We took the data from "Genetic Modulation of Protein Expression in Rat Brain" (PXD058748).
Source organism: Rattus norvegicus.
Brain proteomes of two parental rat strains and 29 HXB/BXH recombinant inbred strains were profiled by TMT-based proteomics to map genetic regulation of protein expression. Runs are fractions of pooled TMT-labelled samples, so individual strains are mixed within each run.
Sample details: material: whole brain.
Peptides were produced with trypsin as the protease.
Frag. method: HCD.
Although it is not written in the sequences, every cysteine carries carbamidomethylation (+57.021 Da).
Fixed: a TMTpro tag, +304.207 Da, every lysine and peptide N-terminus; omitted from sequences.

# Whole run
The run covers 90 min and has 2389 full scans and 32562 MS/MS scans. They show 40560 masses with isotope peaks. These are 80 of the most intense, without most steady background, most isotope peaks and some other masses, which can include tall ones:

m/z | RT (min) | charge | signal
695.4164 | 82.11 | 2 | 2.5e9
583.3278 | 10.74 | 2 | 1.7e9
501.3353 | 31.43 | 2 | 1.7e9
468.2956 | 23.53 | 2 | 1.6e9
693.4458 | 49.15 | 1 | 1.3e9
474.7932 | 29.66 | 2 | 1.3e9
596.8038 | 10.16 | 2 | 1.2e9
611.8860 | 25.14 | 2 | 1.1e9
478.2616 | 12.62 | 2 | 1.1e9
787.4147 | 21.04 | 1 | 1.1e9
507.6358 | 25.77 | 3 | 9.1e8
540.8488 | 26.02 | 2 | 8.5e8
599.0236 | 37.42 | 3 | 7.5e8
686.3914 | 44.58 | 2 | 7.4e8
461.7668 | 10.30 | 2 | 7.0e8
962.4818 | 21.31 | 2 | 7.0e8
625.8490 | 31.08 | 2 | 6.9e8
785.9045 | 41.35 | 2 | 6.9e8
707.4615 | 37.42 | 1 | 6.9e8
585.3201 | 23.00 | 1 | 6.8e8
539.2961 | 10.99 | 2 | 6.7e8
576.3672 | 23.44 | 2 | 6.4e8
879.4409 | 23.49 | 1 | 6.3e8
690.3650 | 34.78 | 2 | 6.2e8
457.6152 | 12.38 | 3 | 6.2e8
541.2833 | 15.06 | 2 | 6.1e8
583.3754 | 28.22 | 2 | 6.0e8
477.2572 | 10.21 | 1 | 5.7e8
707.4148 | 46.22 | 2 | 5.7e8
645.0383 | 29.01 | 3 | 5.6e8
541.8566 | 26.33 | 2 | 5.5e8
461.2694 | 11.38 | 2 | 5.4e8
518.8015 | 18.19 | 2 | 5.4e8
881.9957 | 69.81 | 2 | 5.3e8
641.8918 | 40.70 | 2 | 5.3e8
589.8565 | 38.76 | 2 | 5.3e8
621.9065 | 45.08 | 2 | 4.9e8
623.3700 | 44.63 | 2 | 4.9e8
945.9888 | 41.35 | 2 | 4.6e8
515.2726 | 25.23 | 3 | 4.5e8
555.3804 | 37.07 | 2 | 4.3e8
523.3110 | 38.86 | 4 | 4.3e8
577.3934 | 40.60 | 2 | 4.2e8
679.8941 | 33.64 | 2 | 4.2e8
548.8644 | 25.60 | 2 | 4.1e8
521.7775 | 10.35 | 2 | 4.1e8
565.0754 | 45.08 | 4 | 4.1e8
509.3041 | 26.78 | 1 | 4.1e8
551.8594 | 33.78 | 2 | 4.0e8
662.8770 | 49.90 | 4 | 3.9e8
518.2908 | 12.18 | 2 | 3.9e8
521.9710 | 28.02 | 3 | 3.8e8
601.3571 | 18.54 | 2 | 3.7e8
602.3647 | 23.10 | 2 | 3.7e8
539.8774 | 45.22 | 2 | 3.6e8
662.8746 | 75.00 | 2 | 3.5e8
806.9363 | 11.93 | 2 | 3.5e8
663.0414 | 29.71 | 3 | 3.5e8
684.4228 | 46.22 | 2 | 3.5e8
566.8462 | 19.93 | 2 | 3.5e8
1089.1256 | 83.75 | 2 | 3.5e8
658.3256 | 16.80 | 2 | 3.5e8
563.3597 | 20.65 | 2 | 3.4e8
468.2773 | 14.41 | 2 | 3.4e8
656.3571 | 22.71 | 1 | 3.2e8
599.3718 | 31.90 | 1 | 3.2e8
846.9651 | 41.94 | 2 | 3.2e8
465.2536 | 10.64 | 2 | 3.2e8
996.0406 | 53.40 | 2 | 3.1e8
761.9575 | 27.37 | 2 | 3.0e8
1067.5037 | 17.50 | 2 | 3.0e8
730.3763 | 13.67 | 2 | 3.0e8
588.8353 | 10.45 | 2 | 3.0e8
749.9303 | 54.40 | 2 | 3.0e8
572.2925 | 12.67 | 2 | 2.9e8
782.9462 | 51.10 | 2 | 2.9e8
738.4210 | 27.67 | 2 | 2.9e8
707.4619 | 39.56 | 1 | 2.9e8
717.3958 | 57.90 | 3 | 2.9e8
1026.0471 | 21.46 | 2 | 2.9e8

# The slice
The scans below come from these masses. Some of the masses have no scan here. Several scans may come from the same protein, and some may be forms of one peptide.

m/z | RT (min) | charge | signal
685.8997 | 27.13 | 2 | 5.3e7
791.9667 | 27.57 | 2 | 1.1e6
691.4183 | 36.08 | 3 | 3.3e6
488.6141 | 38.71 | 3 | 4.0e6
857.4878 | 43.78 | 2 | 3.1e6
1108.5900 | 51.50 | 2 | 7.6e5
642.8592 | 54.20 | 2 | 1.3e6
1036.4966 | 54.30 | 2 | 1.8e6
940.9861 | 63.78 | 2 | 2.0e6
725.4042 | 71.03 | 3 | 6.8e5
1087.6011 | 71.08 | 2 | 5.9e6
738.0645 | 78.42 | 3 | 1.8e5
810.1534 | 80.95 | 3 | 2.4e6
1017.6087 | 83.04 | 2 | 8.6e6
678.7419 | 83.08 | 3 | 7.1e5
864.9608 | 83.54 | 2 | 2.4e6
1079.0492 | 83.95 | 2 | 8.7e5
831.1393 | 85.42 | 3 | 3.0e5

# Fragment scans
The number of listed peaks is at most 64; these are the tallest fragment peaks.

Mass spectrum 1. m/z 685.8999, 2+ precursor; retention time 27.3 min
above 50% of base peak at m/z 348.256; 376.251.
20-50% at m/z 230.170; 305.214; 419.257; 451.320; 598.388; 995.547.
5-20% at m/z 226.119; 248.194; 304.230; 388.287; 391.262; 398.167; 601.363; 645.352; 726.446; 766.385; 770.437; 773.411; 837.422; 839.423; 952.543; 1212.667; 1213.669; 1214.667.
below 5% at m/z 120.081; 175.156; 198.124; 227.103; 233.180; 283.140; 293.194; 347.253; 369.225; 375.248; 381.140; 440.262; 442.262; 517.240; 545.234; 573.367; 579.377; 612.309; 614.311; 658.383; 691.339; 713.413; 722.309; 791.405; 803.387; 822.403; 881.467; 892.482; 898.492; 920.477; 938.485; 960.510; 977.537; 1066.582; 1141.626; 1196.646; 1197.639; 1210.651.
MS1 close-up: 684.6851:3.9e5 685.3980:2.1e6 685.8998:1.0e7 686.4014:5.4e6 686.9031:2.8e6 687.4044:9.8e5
Peak identities: 451.320 -> y1 | 598.388 -> y2 | 713.413 -> y3 | 770.437 -> y4 | 898.492 -> y5 | 995.547 -> y6 | 376.251 -> b1 | 601.363 -> b3 | 658.383 -> b4 | 773.411 -> b5 | 920.477 -> b6 | 881.467 -> y5-NH3 | 977.537 -> y6-H2O | 348.256 -> a1 | 573.367 -> a3 | 892.482 -> a6 | 198.124 -> int. PQ-CO | 226.119 -> int. PQ | 283.140 -> int. PQG | 398.167 -> int. PQGD | 545.234 -> int. PQGDF | 120.081 -> immonium F | 305.214 -> intact tag
Peptide call: APQGDFK
Posterior probability: 99%

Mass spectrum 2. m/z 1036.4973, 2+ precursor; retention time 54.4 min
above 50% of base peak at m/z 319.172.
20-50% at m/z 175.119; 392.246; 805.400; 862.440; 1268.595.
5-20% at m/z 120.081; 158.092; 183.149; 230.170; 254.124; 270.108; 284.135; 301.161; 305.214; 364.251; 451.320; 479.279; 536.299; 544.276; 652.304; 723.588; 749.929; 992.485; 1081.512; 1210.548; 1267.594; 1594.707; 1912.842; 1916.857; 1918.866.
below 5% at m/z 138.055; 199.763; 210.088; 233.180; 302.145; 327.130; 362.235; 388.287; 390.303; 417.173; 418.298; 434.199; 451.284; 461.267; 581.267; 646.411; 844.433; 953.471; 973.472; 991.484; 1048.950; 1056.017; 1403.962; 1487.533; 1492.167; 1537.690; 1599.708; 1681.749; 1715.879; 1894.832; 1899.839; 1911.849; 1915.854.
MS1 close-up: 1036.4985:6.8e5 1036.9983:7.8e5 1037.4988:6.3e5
Peak identities: 175.119 -> y1 | 319.172 -> y3 | 434.199 -> y4 | 581.267 -> y5 | 652.304 -> y6 | 862.440 -> y8 | 991.484 -> y9 | 1267.594 -> y11 | 392.246 -> b1 | 479.279 -> b2 | 536.299 -> b3 | 805.400 -> b6 | 1081.512 -> b8 | 1210.548 -> b9 | 158.092 -> y1-NH3 | 301.161 -> y3-H2O | 302.145 -> y3-NH3 | 417.173 -> y4-NH3 | 844.433 -> y8-H2O | 973.472 -> y9-H2O | 461.267 -> b2-H2O | 364.251 -> a1 | 451.284 -> a2 | 270.108 -> int. PGD | 327.130 -> int. GPGD | 544.276 -> int. PIAFD | 120.081 -> immonium F | 305.214 -> intact tag
Peptide call: SSGPGDFEEPIAFDGSR
Posterior probability: 99%

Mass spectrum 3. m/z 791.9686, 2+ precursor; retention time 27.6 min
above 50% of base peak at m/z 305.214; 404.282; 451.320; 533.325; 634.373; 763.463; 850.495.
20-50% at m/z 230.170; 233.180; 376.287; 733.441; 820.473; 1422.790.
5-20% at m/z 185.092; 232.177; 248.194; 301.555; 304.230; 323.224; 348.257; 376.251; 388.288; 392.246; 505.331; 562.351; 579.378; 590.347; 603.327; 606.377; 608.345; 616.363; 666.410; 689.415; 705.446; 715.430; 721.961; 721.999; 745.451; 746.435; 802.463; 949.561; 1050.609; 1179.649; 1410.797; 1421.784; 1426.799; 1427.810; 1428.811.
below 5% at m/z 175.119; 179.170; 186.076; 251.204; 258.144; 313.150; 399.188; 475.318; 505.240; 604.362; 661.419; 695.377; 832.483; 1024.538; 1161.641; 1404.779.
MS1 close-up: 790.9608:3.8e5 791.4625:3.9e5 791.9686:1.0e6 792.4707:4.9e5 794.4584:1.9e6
Peak identities: 451.320 -> y1 | 579.378 -> y2 | 666.410 -> y3 | 763.463 -> y4 | 850.495 -> y5 | 949.561 -> y6 | 1050.609 -> y7 | 1179.649 -> y8 | 404.282 -> b1 | 533.325 -> b2 | 634.373 -> b3 | 733.441 -> b4 | 820.473 -> b5 | 562.351 -> y2-NH3 | 745.451 -> y4-H2O | 746.435 -> y4-NH3 | 832.483 -> y5-H2O | 1161.641 -> y8-H2O | 616.363 -> b3-H2O | 715.430 -> b4-H2O | 802.463 -> b5-H2O | 376.287 -> a1 | 505.331 -> a2 | 606.377 -> a3 | 705.446 -> a4 | 185.092 -> int. SP | 313.150 -> int. PSQ | 305.214 -> intact tag
Peptide call: VETVSPSQK
Posterior probability: 99%

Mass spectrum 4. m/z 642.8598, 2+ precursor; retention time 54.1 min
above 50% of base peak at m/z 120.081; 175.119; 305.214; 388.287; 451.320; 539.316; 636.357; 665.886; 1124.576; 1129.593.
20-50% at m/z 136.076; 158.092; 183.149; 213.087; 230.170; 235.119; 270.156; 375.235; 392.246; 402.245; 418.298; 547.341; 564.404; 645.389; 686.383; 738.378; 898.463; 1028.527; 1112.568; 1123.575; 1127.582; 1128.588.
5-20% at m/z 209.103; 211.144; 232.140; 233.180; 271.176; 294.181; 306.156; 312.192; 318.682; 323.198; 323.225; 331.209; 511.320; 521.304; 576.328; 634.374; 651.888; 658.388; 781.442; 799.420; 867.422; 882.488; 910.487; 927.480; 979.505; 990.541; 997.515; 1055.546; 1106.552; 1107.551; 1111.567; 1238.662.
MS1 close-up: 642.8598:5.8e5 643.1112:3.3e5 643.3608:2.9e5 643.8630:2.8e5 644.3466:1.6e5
Peak identities: 175.119 -> y1 | 375.235 -> y3 | 738.378 -> y6 | 867.422 -> y7 | 418.298 -> b1 | 547.341 -> b2 | 634.374 -> b3 | 781.442 -> b4 | 910.487 -> b5 | 997.515 -> b6 | 158.092 -> y1-NH3 | 271.176 -> y2-NH3 | 979.505 -> b6-H2O | 882.488 -> a5 | 120.081 -> immonium F | 305.214 -> intact tag
Peptide call: LESFESLR
Posterior probability: 99%

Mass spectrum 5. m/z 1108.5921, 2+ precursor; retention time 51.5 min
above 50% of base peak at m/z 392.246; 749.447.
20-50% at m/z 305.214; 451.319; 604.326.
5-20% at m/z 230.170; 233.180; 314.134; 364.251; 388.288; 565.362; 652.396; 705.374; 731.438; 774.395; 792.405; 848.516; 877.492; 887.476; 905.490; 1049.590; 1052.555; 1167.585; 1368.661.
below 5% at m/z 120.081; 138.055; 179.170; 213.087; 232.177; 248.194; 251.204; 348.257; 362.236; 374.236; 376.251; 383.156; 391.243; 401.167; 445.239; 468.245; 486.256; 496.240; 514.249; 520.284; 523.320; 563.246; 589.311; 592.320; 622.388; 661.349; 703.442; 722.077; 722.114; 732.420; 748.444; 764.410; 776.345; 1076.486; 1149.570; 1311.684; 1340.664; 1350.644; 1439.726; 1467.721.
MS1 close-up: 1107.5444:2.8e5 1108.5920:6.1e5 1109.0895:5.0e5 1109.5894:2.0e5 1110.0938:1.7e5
Peak identities: 451.319 -> y1 | 565.362 -> y2 | 652.396 -> y3 | 749.447 -> y4 | 848.516 -> y5 | 1049.590 -> y7 | 1311.684 -> y9 | 392.246 -> b1 | 604.326 -> b3 | 705.374 -> b4 | 792.405 -> b5 | 905.490 -> b6 | 1052.555 -> b7 | 1167.585 -> b8 | 1368.661 -> b10 | 1467.721 -> b11 | 731.438 -> y4-H2O | 732.420 -> y4-NH3 | 774.395 -> b5-H2O | 887.476 -> b6-H2O | 1149.570 -> b8-H2O | 1350.644 -> b10-H2O | 364.251 -> a1 | 764.410 -> a5 | 877.492 -> a6 | 1340.664 -> a10 | 1439.726 -> a11 | 213.087 -> int. PD | 314.134 -> int. PDT | 401.167 -> int. PDTS | 514.249 -> int. PDTSI | 120.081 -> immonium F | 305.214 -> intact tag
Peptide call: SPDTSIFDSNVPSNK
Posterior probability: 99%

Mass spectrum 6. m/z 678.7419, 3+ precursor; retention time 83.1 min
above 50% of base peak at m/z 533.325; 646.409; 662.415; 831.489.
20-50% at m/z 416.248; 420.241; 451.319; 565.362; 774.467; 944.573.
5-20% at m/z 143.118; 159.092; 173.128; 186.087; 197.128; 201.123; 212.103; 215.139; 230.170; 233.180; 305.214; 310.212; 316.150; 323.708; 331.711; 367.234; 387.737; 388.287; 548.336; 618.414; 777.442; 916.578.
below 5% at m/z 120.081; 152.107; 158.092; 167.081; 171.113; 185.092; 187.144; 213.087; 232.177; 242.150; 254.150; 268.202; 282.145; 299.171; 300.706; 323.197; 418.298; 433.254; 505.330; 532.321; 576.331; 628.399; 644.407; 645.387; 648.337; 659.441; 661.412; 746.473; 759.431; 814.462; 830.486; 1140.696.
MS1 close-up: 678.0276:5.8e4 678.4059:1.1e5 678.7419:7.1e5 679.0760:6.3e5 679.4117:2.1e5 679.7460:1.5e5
Peak identities: 451.319 -> y1 | 565.362 -> y2 | 662.415 -> y3 | 331.711 -> y3++ | 777.442 -> y4 | 420.241 -> b1 | 533.325 -> b2 | 646.409 -> b3 | 774.467 -> b4 | 831.489 -> b5 | 944.573 -> b6 | 548.336 -> y2-NH3 | 644.407 -> y3-H2O | 645.387 -> y3-NH3 | 323.197 -> y3-NH3++ | 759.431 -> y4-H2O | 628.399 -> b3-H2O | 814.462 -> b5-NH3 | 1140.696 -> b8-H2O | 505.330 -> a2 | 618.414 -> a3 | 746.473 -> a4 | 916.578 -> a6 | 143.118 -> int. GL-CO | 158.092 -> int. QG-CO | 171.113 -> int. GL | 173.128 -> int. TV-CO | 185.092 -> int. DP-CO | 186.087 -> int. QG | 187.144 -> int. LT-CO | 197.128 -> int. LT-H2O | 201.123 -> int. TV | 212.103 -> int. PN | 213.087 -> int. DP | 215.139 -> int. LT | 242.150 -> int. IQ | 299.171 -> int. IQG | 316.150 -> int. TVD | 305.214 -> intact tag
Peptide call: DLIQGLLTVDPNK
Posterior probability: 99%

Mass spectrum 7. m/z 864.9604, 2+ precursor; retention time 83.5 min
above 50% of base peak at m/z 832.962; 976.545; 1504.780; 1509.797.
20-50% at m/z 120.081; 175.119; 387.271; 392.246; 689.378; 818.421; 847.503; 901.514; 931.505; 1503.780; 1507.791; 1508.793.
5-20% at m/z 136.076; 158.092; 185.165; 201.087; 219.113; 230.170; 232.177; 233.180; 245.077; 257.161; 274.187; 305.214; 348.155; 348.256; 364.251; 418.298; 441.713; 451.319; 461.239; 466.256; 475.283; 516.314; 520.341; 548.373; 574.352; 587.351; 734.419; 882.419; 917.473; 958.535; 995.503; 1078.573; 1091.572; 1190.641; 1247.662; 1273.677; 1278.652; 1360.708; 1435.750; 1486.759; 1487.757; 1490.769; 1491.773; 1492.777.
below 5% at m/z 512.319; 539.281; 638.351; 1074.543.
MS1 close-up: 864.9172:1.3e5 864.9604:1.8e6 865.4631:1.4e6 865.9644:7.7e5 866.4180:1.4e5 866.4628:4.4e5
Peak identities: 175.119 -> y1 | 274.187 -> y2 | 387.271 -> y3 | 516.314 -> y4 | 587.351 -> y5 | 734.419 -> y6 | 847.503 -> y7 | 976.545 -> y8 | 1091.572 -> y9 | 1190.641 -> y10 | 392.246 -> b1 | 539.281 -> b2 | 638.351 -> b3 | 882.419 -> b5 | 995.503 -> b6 | 158.092 -> y1-NH3 | 257.161 -> y2-NH3 | 958.535 -> y8-H2O | 1074.543 -> y9-NH3 | 1273.677 -> y11-CH4SO | 475.283 -> b2-CH4SO | 574.352 -> b3-CH4SO | 689.378 -> b4-CH4SO | 818.421 -> b5-CH4SO | 931.505 -> b6-CH4SO | 1078.573 -> b7-CH4SO | 1278.652 -> b9-CH4SO | 364.251 -> a1 | 832.962 -> precursor-CH4SO++ | 348.155 -> int. FAE | 461.239 -> int. ELFA | 120.081 -> immonium F | 305.214 -> intact tag
Peptide call: SM(+15.99)VDELFAEIVR
Posterior probability: 99%

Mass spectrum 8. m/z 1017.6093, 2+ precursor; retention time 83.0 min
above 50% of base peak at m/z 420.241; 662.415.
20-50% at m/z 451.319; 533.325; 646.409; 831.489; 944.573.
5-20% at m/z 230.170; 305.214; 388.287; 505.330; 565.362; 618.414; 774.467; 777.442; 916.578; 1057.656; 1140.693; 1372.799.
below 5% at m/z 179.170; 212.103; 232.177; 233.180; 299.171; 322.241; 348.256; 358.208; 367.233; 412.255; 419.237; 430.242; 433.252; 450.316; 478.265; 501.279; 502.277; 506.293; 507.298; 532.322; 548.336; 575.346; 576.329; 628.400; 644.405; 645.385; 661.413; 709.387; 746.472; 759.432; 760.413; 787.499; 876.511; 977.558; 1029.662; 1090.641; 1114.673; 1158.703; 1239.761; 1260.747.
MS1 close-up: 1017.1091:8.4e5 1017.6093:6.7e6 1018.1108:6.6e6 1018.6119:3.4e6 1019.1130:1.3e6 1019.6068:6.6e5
Same neutral mass as scan 6, in a different charge state and at about the same time. The peaks in common include that scan's b3, b4, b5, b6, y1, y2, y3 and y4.
Peak identities: 451.319 -> y1 | 565.362 -> y2 | 662.415 -> y3 | 777.442 -> y4 | 876.511 -> y5 | 977.558 -> y6 | 1090.641 -> y7 | 1260.747 -> y9 | 420.241 -> b1 | 533.325 -> b2 | 646.409 -> b3 | 774.467 -> b4 | 831.489 -> b5 | 944.573 -> b6 | 1057.656 -> b7 | 1158.703 -> b8 | 1372.799 -> b10 | 548.336 -> y2-NH3 | 644.405 -> y3-H2O | 645.385 -> y3-NH3 | 759.432 -> y4-H2O | 760.413 -> y4-NH3 | 628.400 -> b3-H2O | 1140.693 -> b8-H2O | 1239.761 -> b9-H2O | 505.330 -> a2 | 618.414 -> a3 | 746.472 -> a4 | 916.578 -> a6 | 1029.662 -> a7 | 212.103 -> int. PN | 299.171 -> int. IQG | 412.255 -> int. LIQG | 305.214 -> intact tag
Peptide call: DLIQGLLTVDPNK
Posterior probability: 99%

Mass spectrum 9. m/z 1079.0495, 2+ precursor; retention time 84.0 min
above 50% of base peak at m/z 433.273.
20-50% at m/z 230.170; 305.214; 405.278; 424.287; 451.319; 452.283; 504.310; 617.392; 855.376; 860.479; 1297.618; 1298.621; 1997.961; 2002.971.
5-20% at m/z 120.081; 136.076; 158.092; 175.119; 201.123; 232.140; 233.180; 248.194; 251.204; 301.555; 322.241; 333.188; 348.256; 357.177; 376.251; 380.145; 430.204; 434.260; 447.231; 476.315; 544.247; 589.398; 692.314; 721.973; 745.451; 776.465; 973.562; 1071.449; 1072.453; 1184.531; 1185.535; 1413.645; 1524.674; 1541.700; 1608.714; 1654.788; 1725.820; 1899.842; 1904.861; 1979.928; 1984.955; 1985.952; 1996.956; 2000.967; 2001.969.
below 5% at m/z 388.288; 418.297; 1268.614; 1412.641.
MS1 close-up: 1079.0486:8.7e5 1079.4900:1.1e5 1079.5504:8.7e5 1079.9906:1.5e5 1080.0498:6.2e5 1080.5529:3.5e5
Peak identities: 175.119 -> y1 | 232.140 -> y2 | 333.188 -> y3 | 447.231 -> y4 | 692.314 -> y6 | 855.376 -> y7 | 1071.449 -> y9 | 1184.531 -> y10 | 1297.618 -> y11 | 1412.641 -> y12 | 433.273 -> b1 | 504.310 -> b2 | 617.392 -> b3 | 745.451 -> b4 | 860.479 -> b5 | 973.562 -> b6 | 158.092 -> y1-NH3 | 430.204 -> y4-NH3 | 544.247 -> y5-NH3 | 405.278 -> a1 | 476.315 -> a2 | 589.398 -> a3 | 201.123 -> int. LS | 357.177 -> int. LQD | 380.145 -> int. SEY | 136.076 -> immonium Y | 305.214 -> intact tag | 1072.453 -> y9 13C | 1185.535 -> y10 13C
Peptide call: QALQDLLSEYMNNTGR
Posterior probability: 99%

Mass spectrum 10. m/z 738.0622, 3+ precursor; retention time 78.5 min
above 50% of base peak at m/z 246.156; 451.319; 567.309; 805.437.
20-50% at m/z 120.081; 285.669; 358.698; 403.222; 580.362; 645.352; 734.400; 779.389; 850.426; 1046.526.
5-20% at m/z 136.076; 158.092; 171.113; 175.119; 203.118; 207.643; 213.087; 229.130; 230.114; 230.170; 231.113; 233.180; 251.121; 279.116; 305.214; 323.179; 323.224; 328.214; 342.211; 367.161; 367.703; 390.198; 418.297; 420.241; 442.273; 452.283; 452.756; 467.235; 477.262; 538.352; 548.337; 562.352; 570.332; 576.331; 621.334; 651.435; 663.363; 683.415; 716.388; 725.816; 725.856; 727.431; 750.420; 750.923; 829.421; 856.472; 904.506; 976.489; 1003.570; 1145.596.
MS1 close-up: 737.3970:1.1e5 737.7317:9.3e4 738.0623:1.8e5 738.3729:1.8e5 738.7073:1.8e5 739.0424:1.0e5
Peak identities: 175.119 -> y1 | 246.156 -> y2 | 621.334 -> y5 | 420.241 -> b1 | 477.262 -> b2 | 576.331 -> b3 | 663.363 -> b4 | 734.400 -> b5 | 805.437 -> b6 | 904.506 -> b7 | 1003.570 -> b8 | 158.092 -> y1-NH3 | 229.130 -> y2-NH3 | 1046.526 -> y10-CH4SO | 1145.596 -> y11-CH4SO | 645.352 -> b4-H2O | 716.388 -> b5-H2O | 548.337 -> a3 | 230.114 -> int. SAA | 120.081 -> immonium F | 305.214 -> intact tag
Peptide call: DGVSAAVVVAEM(+15.99)AAFLDAR
Posterior probability: 90%

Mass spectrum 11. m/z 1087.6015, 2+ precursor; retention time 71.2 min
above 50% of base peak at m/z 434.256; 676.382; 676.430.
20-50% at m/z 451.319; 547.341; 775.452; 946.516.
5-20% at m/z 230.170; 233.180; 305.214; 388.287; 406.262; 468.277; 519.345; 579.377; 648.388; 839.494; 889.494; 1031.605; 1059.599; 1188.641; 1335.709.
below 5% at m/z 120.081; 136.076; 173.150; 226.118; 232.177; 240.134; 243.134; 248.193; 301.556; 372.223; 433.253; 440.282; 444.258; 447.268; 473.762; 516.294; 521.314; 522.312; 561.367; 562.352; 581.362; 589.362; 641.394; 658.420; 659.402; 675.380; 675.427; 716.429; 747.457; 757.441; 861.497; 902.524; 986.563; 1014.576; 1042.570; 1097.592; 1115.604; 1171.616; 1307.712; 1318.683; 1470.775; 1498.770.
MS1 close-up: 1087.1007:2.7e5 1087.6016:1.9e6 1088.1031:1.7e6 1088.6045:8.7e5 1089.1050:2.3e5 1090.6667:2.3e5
Peak identities: 451.319 -> y1 | 579.377 -> y2 | 676.430 -> y3 | 839.494 -> y4 | 986.563 -> y5 | 1115.604 -> y6 | 434.256 -> b1 | 547.341 -> b2 | 676.382 -> b3 | 775.452 -> b4 | 889.494 -> b5 | 946.516 -> b6 | 1059.599 -> b7 | 1188.641 -> b8 | 1335.709 -> b9 | 1498.770 -> b10 | 561.367 -> y2-H2O | 562.352 -> y2-NH3 | 658.420 -> y3-H2O | 659.402 -> y3-NH3 | 1097.592 -> y6-H2O | 757.441 -> b4-H2O | 1042.570 -> b7-NH3 | 1171.616 -> b8-NH3 | 1318.683 -> b9-NH3 | 406.262 -> a1 | 519.345 -> a2 | 648.388 -> a3 | 747.457 -> a4 | 861.497 -> a5 | 1031.605 -> a7 | 1307.712 -> a9 | 1470.775 -> a10 | 226.118 -> int. PQ | 243.134 -> int. LE | 120.081 -> immonium F | 136.076 -> immonium Y | 305.214 -> intact tag
Peptide call: ELEVNGIEFYPQK
Posterior probability: 99%

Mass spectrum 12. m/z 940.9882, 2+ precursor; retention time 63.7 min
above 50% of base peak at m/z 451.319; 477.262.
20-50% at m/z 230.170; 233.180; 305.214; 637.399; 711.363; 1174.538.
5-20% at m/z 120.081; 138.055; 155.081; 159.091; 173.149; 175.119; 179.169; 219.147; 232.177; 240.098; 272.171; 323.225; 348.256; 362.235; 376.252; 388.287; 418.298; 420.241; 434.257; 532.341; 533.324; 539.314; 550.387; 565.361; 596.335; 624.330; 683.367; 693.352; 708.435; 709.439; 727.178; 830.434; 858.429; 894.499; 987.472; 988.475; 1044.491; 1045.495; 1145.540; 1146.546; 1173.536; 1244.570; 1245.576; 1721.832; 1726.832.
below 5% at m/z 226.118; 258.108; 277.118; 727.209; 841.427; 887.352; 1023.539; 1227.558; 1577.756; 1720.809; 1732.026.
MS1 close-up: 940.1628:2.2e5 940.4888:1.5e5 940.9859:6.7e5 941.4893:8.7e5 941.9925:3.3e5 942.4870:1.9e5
Peak identities: 451.319 -> y1 | 637.399 -> y2 | 708.435 -> y3 | 894.499 -> y5 | 1023.539 -> y6 | 362.235 -> b1 | 477.262 -> b2 | 624.330 -> b3 | 711.363 -> b4 | 858.429 -> b5 | 987.472 -> b6 | 1044.491 -> b7 | 1173.536 -> b8 | 1244.570 -> b9 | 693.352 -> b4-H2O | 596.335 -> a3 | 683.367 -> a4 | 830.434 -> a5 | 1145.540 -> a8 | 240.098 -> int. GEA-H2O | 258.108 -> int. GEA | 277.118 -> int. FE | 120.081 -> immonium F | 159.091 -> immonium W | 305.214 -> intact tag | 988.475 -> b6 13C | 1146.546 -> a8 13C
Peptide call: GDFSFEGEAWK
Posterior probability: 99%

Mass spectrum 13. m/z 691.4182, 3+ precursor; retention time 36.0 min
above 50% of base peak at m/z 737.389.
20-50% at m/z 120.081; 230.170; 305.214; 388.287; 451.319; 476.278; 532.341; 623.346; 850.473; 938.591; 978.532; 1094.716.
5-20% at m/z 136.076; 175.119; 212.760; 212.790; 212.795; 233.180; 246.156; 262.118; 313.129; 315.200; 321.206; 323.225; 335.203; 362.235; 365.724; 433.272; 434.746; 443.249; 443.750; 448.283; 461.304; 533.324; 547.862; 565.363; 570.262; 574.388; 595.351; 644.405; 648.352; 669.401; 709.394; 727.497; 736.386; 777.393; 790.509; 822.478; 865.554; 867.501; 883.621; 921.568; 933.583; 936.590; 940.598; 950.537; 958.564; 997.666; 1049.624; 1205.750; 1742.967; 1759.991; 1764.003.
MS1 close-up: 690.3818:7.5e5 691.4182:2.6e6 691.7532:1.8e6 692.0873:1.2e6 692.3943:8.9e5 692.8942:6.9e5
Peak identities: 451.319 -> y1 | 883.621 -> y2 | 997.666 -> y3 | 1094.716 -> y4 | 547.862 -> y4++ | 362.235 -> b1 | 476.278 -> b2 | 623.346 -> b3 | 737.389 -> b4 | 850.473 -> b5 | 978.532 -> b6 | 1205.750 -> y5-NH3 | 448.283 -> a2 | 595.351 -> a3 | 709.394 -> a4 | 822.478 -> a5 | 950.537 -> a6 | 262.118 -> int. NF | 644.405 -> int. PNK | 120.081 -> immonium F | 305.214 -> intact tag
Peptide call: GNFNIQPNKK
Posterior probability: 99%

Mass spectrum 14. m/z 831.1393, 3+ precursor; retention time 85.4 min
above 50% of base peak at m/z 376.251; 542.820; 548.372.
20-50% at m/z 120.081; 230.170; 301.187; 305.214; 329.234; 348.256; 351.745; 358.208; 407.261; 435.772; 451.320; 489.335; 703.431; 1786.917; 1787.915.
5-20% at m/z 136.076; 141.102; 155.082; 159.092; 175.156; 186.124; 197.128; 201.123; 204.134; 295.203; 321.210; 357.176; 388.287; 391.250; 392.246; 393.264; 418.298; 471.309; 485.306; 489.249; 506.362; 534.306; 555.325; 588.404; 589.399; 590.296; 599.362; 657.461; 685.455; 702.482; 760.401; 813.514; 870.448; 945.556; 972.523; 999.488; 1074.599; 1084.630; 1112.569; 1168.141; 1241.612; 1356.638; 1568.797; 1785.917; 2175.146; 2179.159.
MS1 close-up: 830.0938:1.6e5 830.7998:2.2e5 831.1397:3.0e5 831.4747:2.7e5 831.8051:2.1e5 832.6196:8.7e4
Peak identities: 451.320 -> y1 | 548.372 -> y2 | 376.251 -> b1 | 489.335 -> b2 | 588.404 -> b3 | 703.431 -> b4 | 945.556 -> b6 | 1074.599 -> b7 | 972.523 -> b14++ | 348.256 -> a1 | 159.092 -> immonium W | 305.214 -> intact tag
Peptide call: ALVDELEWEIARVDPK
Posterior probability: 99%

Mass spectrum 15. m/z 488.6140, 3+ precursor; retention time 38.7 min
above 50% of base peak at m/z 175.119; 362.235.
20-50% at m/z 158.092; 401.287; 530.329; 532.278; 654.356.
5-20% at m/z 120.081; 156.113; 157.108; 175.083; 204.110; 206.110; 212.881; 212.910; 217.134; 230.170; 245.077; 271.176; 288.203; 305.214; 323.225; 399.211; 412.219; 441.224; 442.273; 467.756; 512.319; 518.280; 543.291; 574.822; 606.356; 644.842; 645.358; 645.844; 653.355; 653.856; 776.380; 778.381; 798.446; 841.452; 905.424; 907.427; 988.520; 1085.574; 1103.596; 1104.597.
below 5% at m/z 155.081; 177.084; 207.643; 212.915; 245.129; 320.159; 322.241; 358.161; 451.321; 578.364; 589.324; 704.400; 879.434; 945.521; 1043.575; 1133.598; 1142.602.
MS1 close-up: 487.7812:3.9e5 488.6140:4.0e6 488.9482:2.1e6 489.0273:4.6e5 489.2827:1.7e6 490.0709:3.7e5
Peak identities: 175.119 -> y1 | 288.203 -> y2 | 401.287 -> y3 | 530.329 -> y4 | 645.358 -> y5 | 362.235 -> b1 | 606.356 -> b3 | 467.756 -> b6++ | 532.278 -> b7++ | 157.108 -> y1-H2O | 158.092 -> y1-NH3 | 271.176 -> y2-NH3 | 512.319 -> y4-H2O | 841.452 -> y7-NH3 | 988.520 -> y8-NH3 | 1085.574 -> y9-NH3 | 543.291 -> y9-NH3++ | 578.364 -> a3 | 217.134 -> int. PF-CO | 245.077 -> int. DE | 245.129 -> int. PF | 358.161 -> int. DEL | 120.081 -> immonium F | 305.214 -> intact tag
Peptide call: GPFGRDELLR
Posterior probability: 99%

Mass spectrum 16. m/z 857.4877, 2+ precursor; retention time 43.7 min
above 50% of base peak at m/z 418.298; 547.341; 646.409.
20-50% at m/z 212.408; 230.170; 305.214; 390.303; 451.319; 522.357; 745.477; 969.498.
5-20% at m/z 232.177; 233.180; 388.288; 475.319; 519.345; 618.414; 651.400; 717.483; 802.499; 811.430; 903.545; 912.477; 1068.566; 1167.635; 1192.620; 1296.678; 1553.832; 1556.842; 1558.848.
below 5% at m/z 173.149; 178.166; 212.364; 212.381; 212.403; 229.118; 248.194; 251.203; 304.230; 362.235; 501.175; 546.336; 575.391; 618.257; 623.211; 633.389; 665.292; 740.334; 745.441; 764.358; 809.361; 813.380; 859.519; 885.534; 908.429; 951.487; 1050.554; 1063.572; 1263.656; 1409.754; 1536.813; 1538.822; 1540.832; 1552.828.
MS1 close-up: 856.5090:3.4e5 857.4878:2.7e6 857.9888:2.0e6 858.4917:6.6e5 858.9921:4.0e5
Peak identities: 451.319 -> y1 | 522.357 -> y2 | 651.400 -> y3 | 811.430 -> y4 | 912.477 -> y5 | 969.498 -> y6 | 1068.566 -> y7 | 1167.635 -> y8 | 1296.678 -> y9 | 418.298 -> b1 | 547.341 -> b2 | 646.409 -> b3 | 745.477 -> b4 | 802.499 -> b5 | 903.545 -> b6 | 1063.572 -> b7 | 1192.620 -> b8 | 1263.656 -> b9 | 633.389 -> y3-H2O | 951.487 -> y6-H2O | 1050.554 -> y7-H2O | 885.534 -> b6-H2O | 390.303 -> a1 | 519.345 -> a2 | 618.414 -> a3 | 717.483 -> a4 | 229.118 -> int. EV | 305.214 -> intact tag
Peptide call: IEVVGTCEAK
Posterior probability: 99%

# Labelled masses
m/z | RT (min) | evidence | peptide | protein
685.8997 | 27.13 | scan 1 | APQGDFK | Chchd6
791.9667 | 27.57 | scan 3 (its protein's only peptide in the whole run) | VETVSPSQK | Scaf11 (rests on one peptide)
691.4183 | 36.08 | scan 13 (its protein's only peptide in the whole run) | GNFNIQPNKK | Cyb5r1 (rests on one peptide)
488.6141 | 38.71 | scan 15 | GPFGRDELLR | Arhgef2
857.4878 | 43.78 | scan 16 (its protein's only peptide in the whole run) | IEVVGTCEAK | Nars2 (rests on one peptide)
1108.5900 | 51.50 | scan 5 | SPDTSIFDSNVPSNK | Zc3h14
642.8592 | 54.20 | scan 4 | LESFESLR | Arhgef2
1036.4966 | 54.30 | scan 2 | SSGPGDFEEPIAFDGSR | Il1rapl1
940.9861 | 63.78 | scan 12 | GDFSFEGEAWK | Rps6ka5
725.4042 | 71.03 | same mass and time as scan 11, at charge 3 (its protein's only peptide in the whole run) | ELEVNGIEFYPQK | Septin3 (rests on one peptide)
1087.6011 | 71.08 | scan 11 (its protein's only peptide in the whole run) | ELEVNGIEFYPQK | Septin3 (rests on one peptide)
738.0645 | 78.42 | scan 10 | DGVSAAVVVAEM(+15.99)AAFLDAR | Pgm2l1
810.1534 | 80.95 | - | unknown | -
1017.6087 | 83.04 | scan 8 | DLIQGLLTVDPNK | Rps6ka5
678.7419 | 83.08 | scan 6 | DLIQGLLTVDPNK | Rps6ka5
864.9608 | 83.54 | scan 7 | SM(+15.99)VDELFAEIVR | Rap2c
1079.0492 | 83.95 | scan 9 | QALQDLLSEYMNNTGR | Ctnna2
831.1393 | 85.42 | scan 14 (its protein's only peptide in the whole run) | ALVDELEWEIARVDPK | Cnpy2 (rests on one peptide)

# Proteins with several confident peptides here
- Scans 4 and 15: 2 peptides of Rho guanine nucleotide exchange factor 2 (Arhgef2, Q5FVC2). These scans cover residues 462-471 and 644-651 of its 985 residues.
- Scans 6, 8 and 12: 2 peptides of Ribosomal protein S6 kinase (Rps6ka5, D3ZY17). These scans cover residues 672-682 and 690-702 of its 827 residues.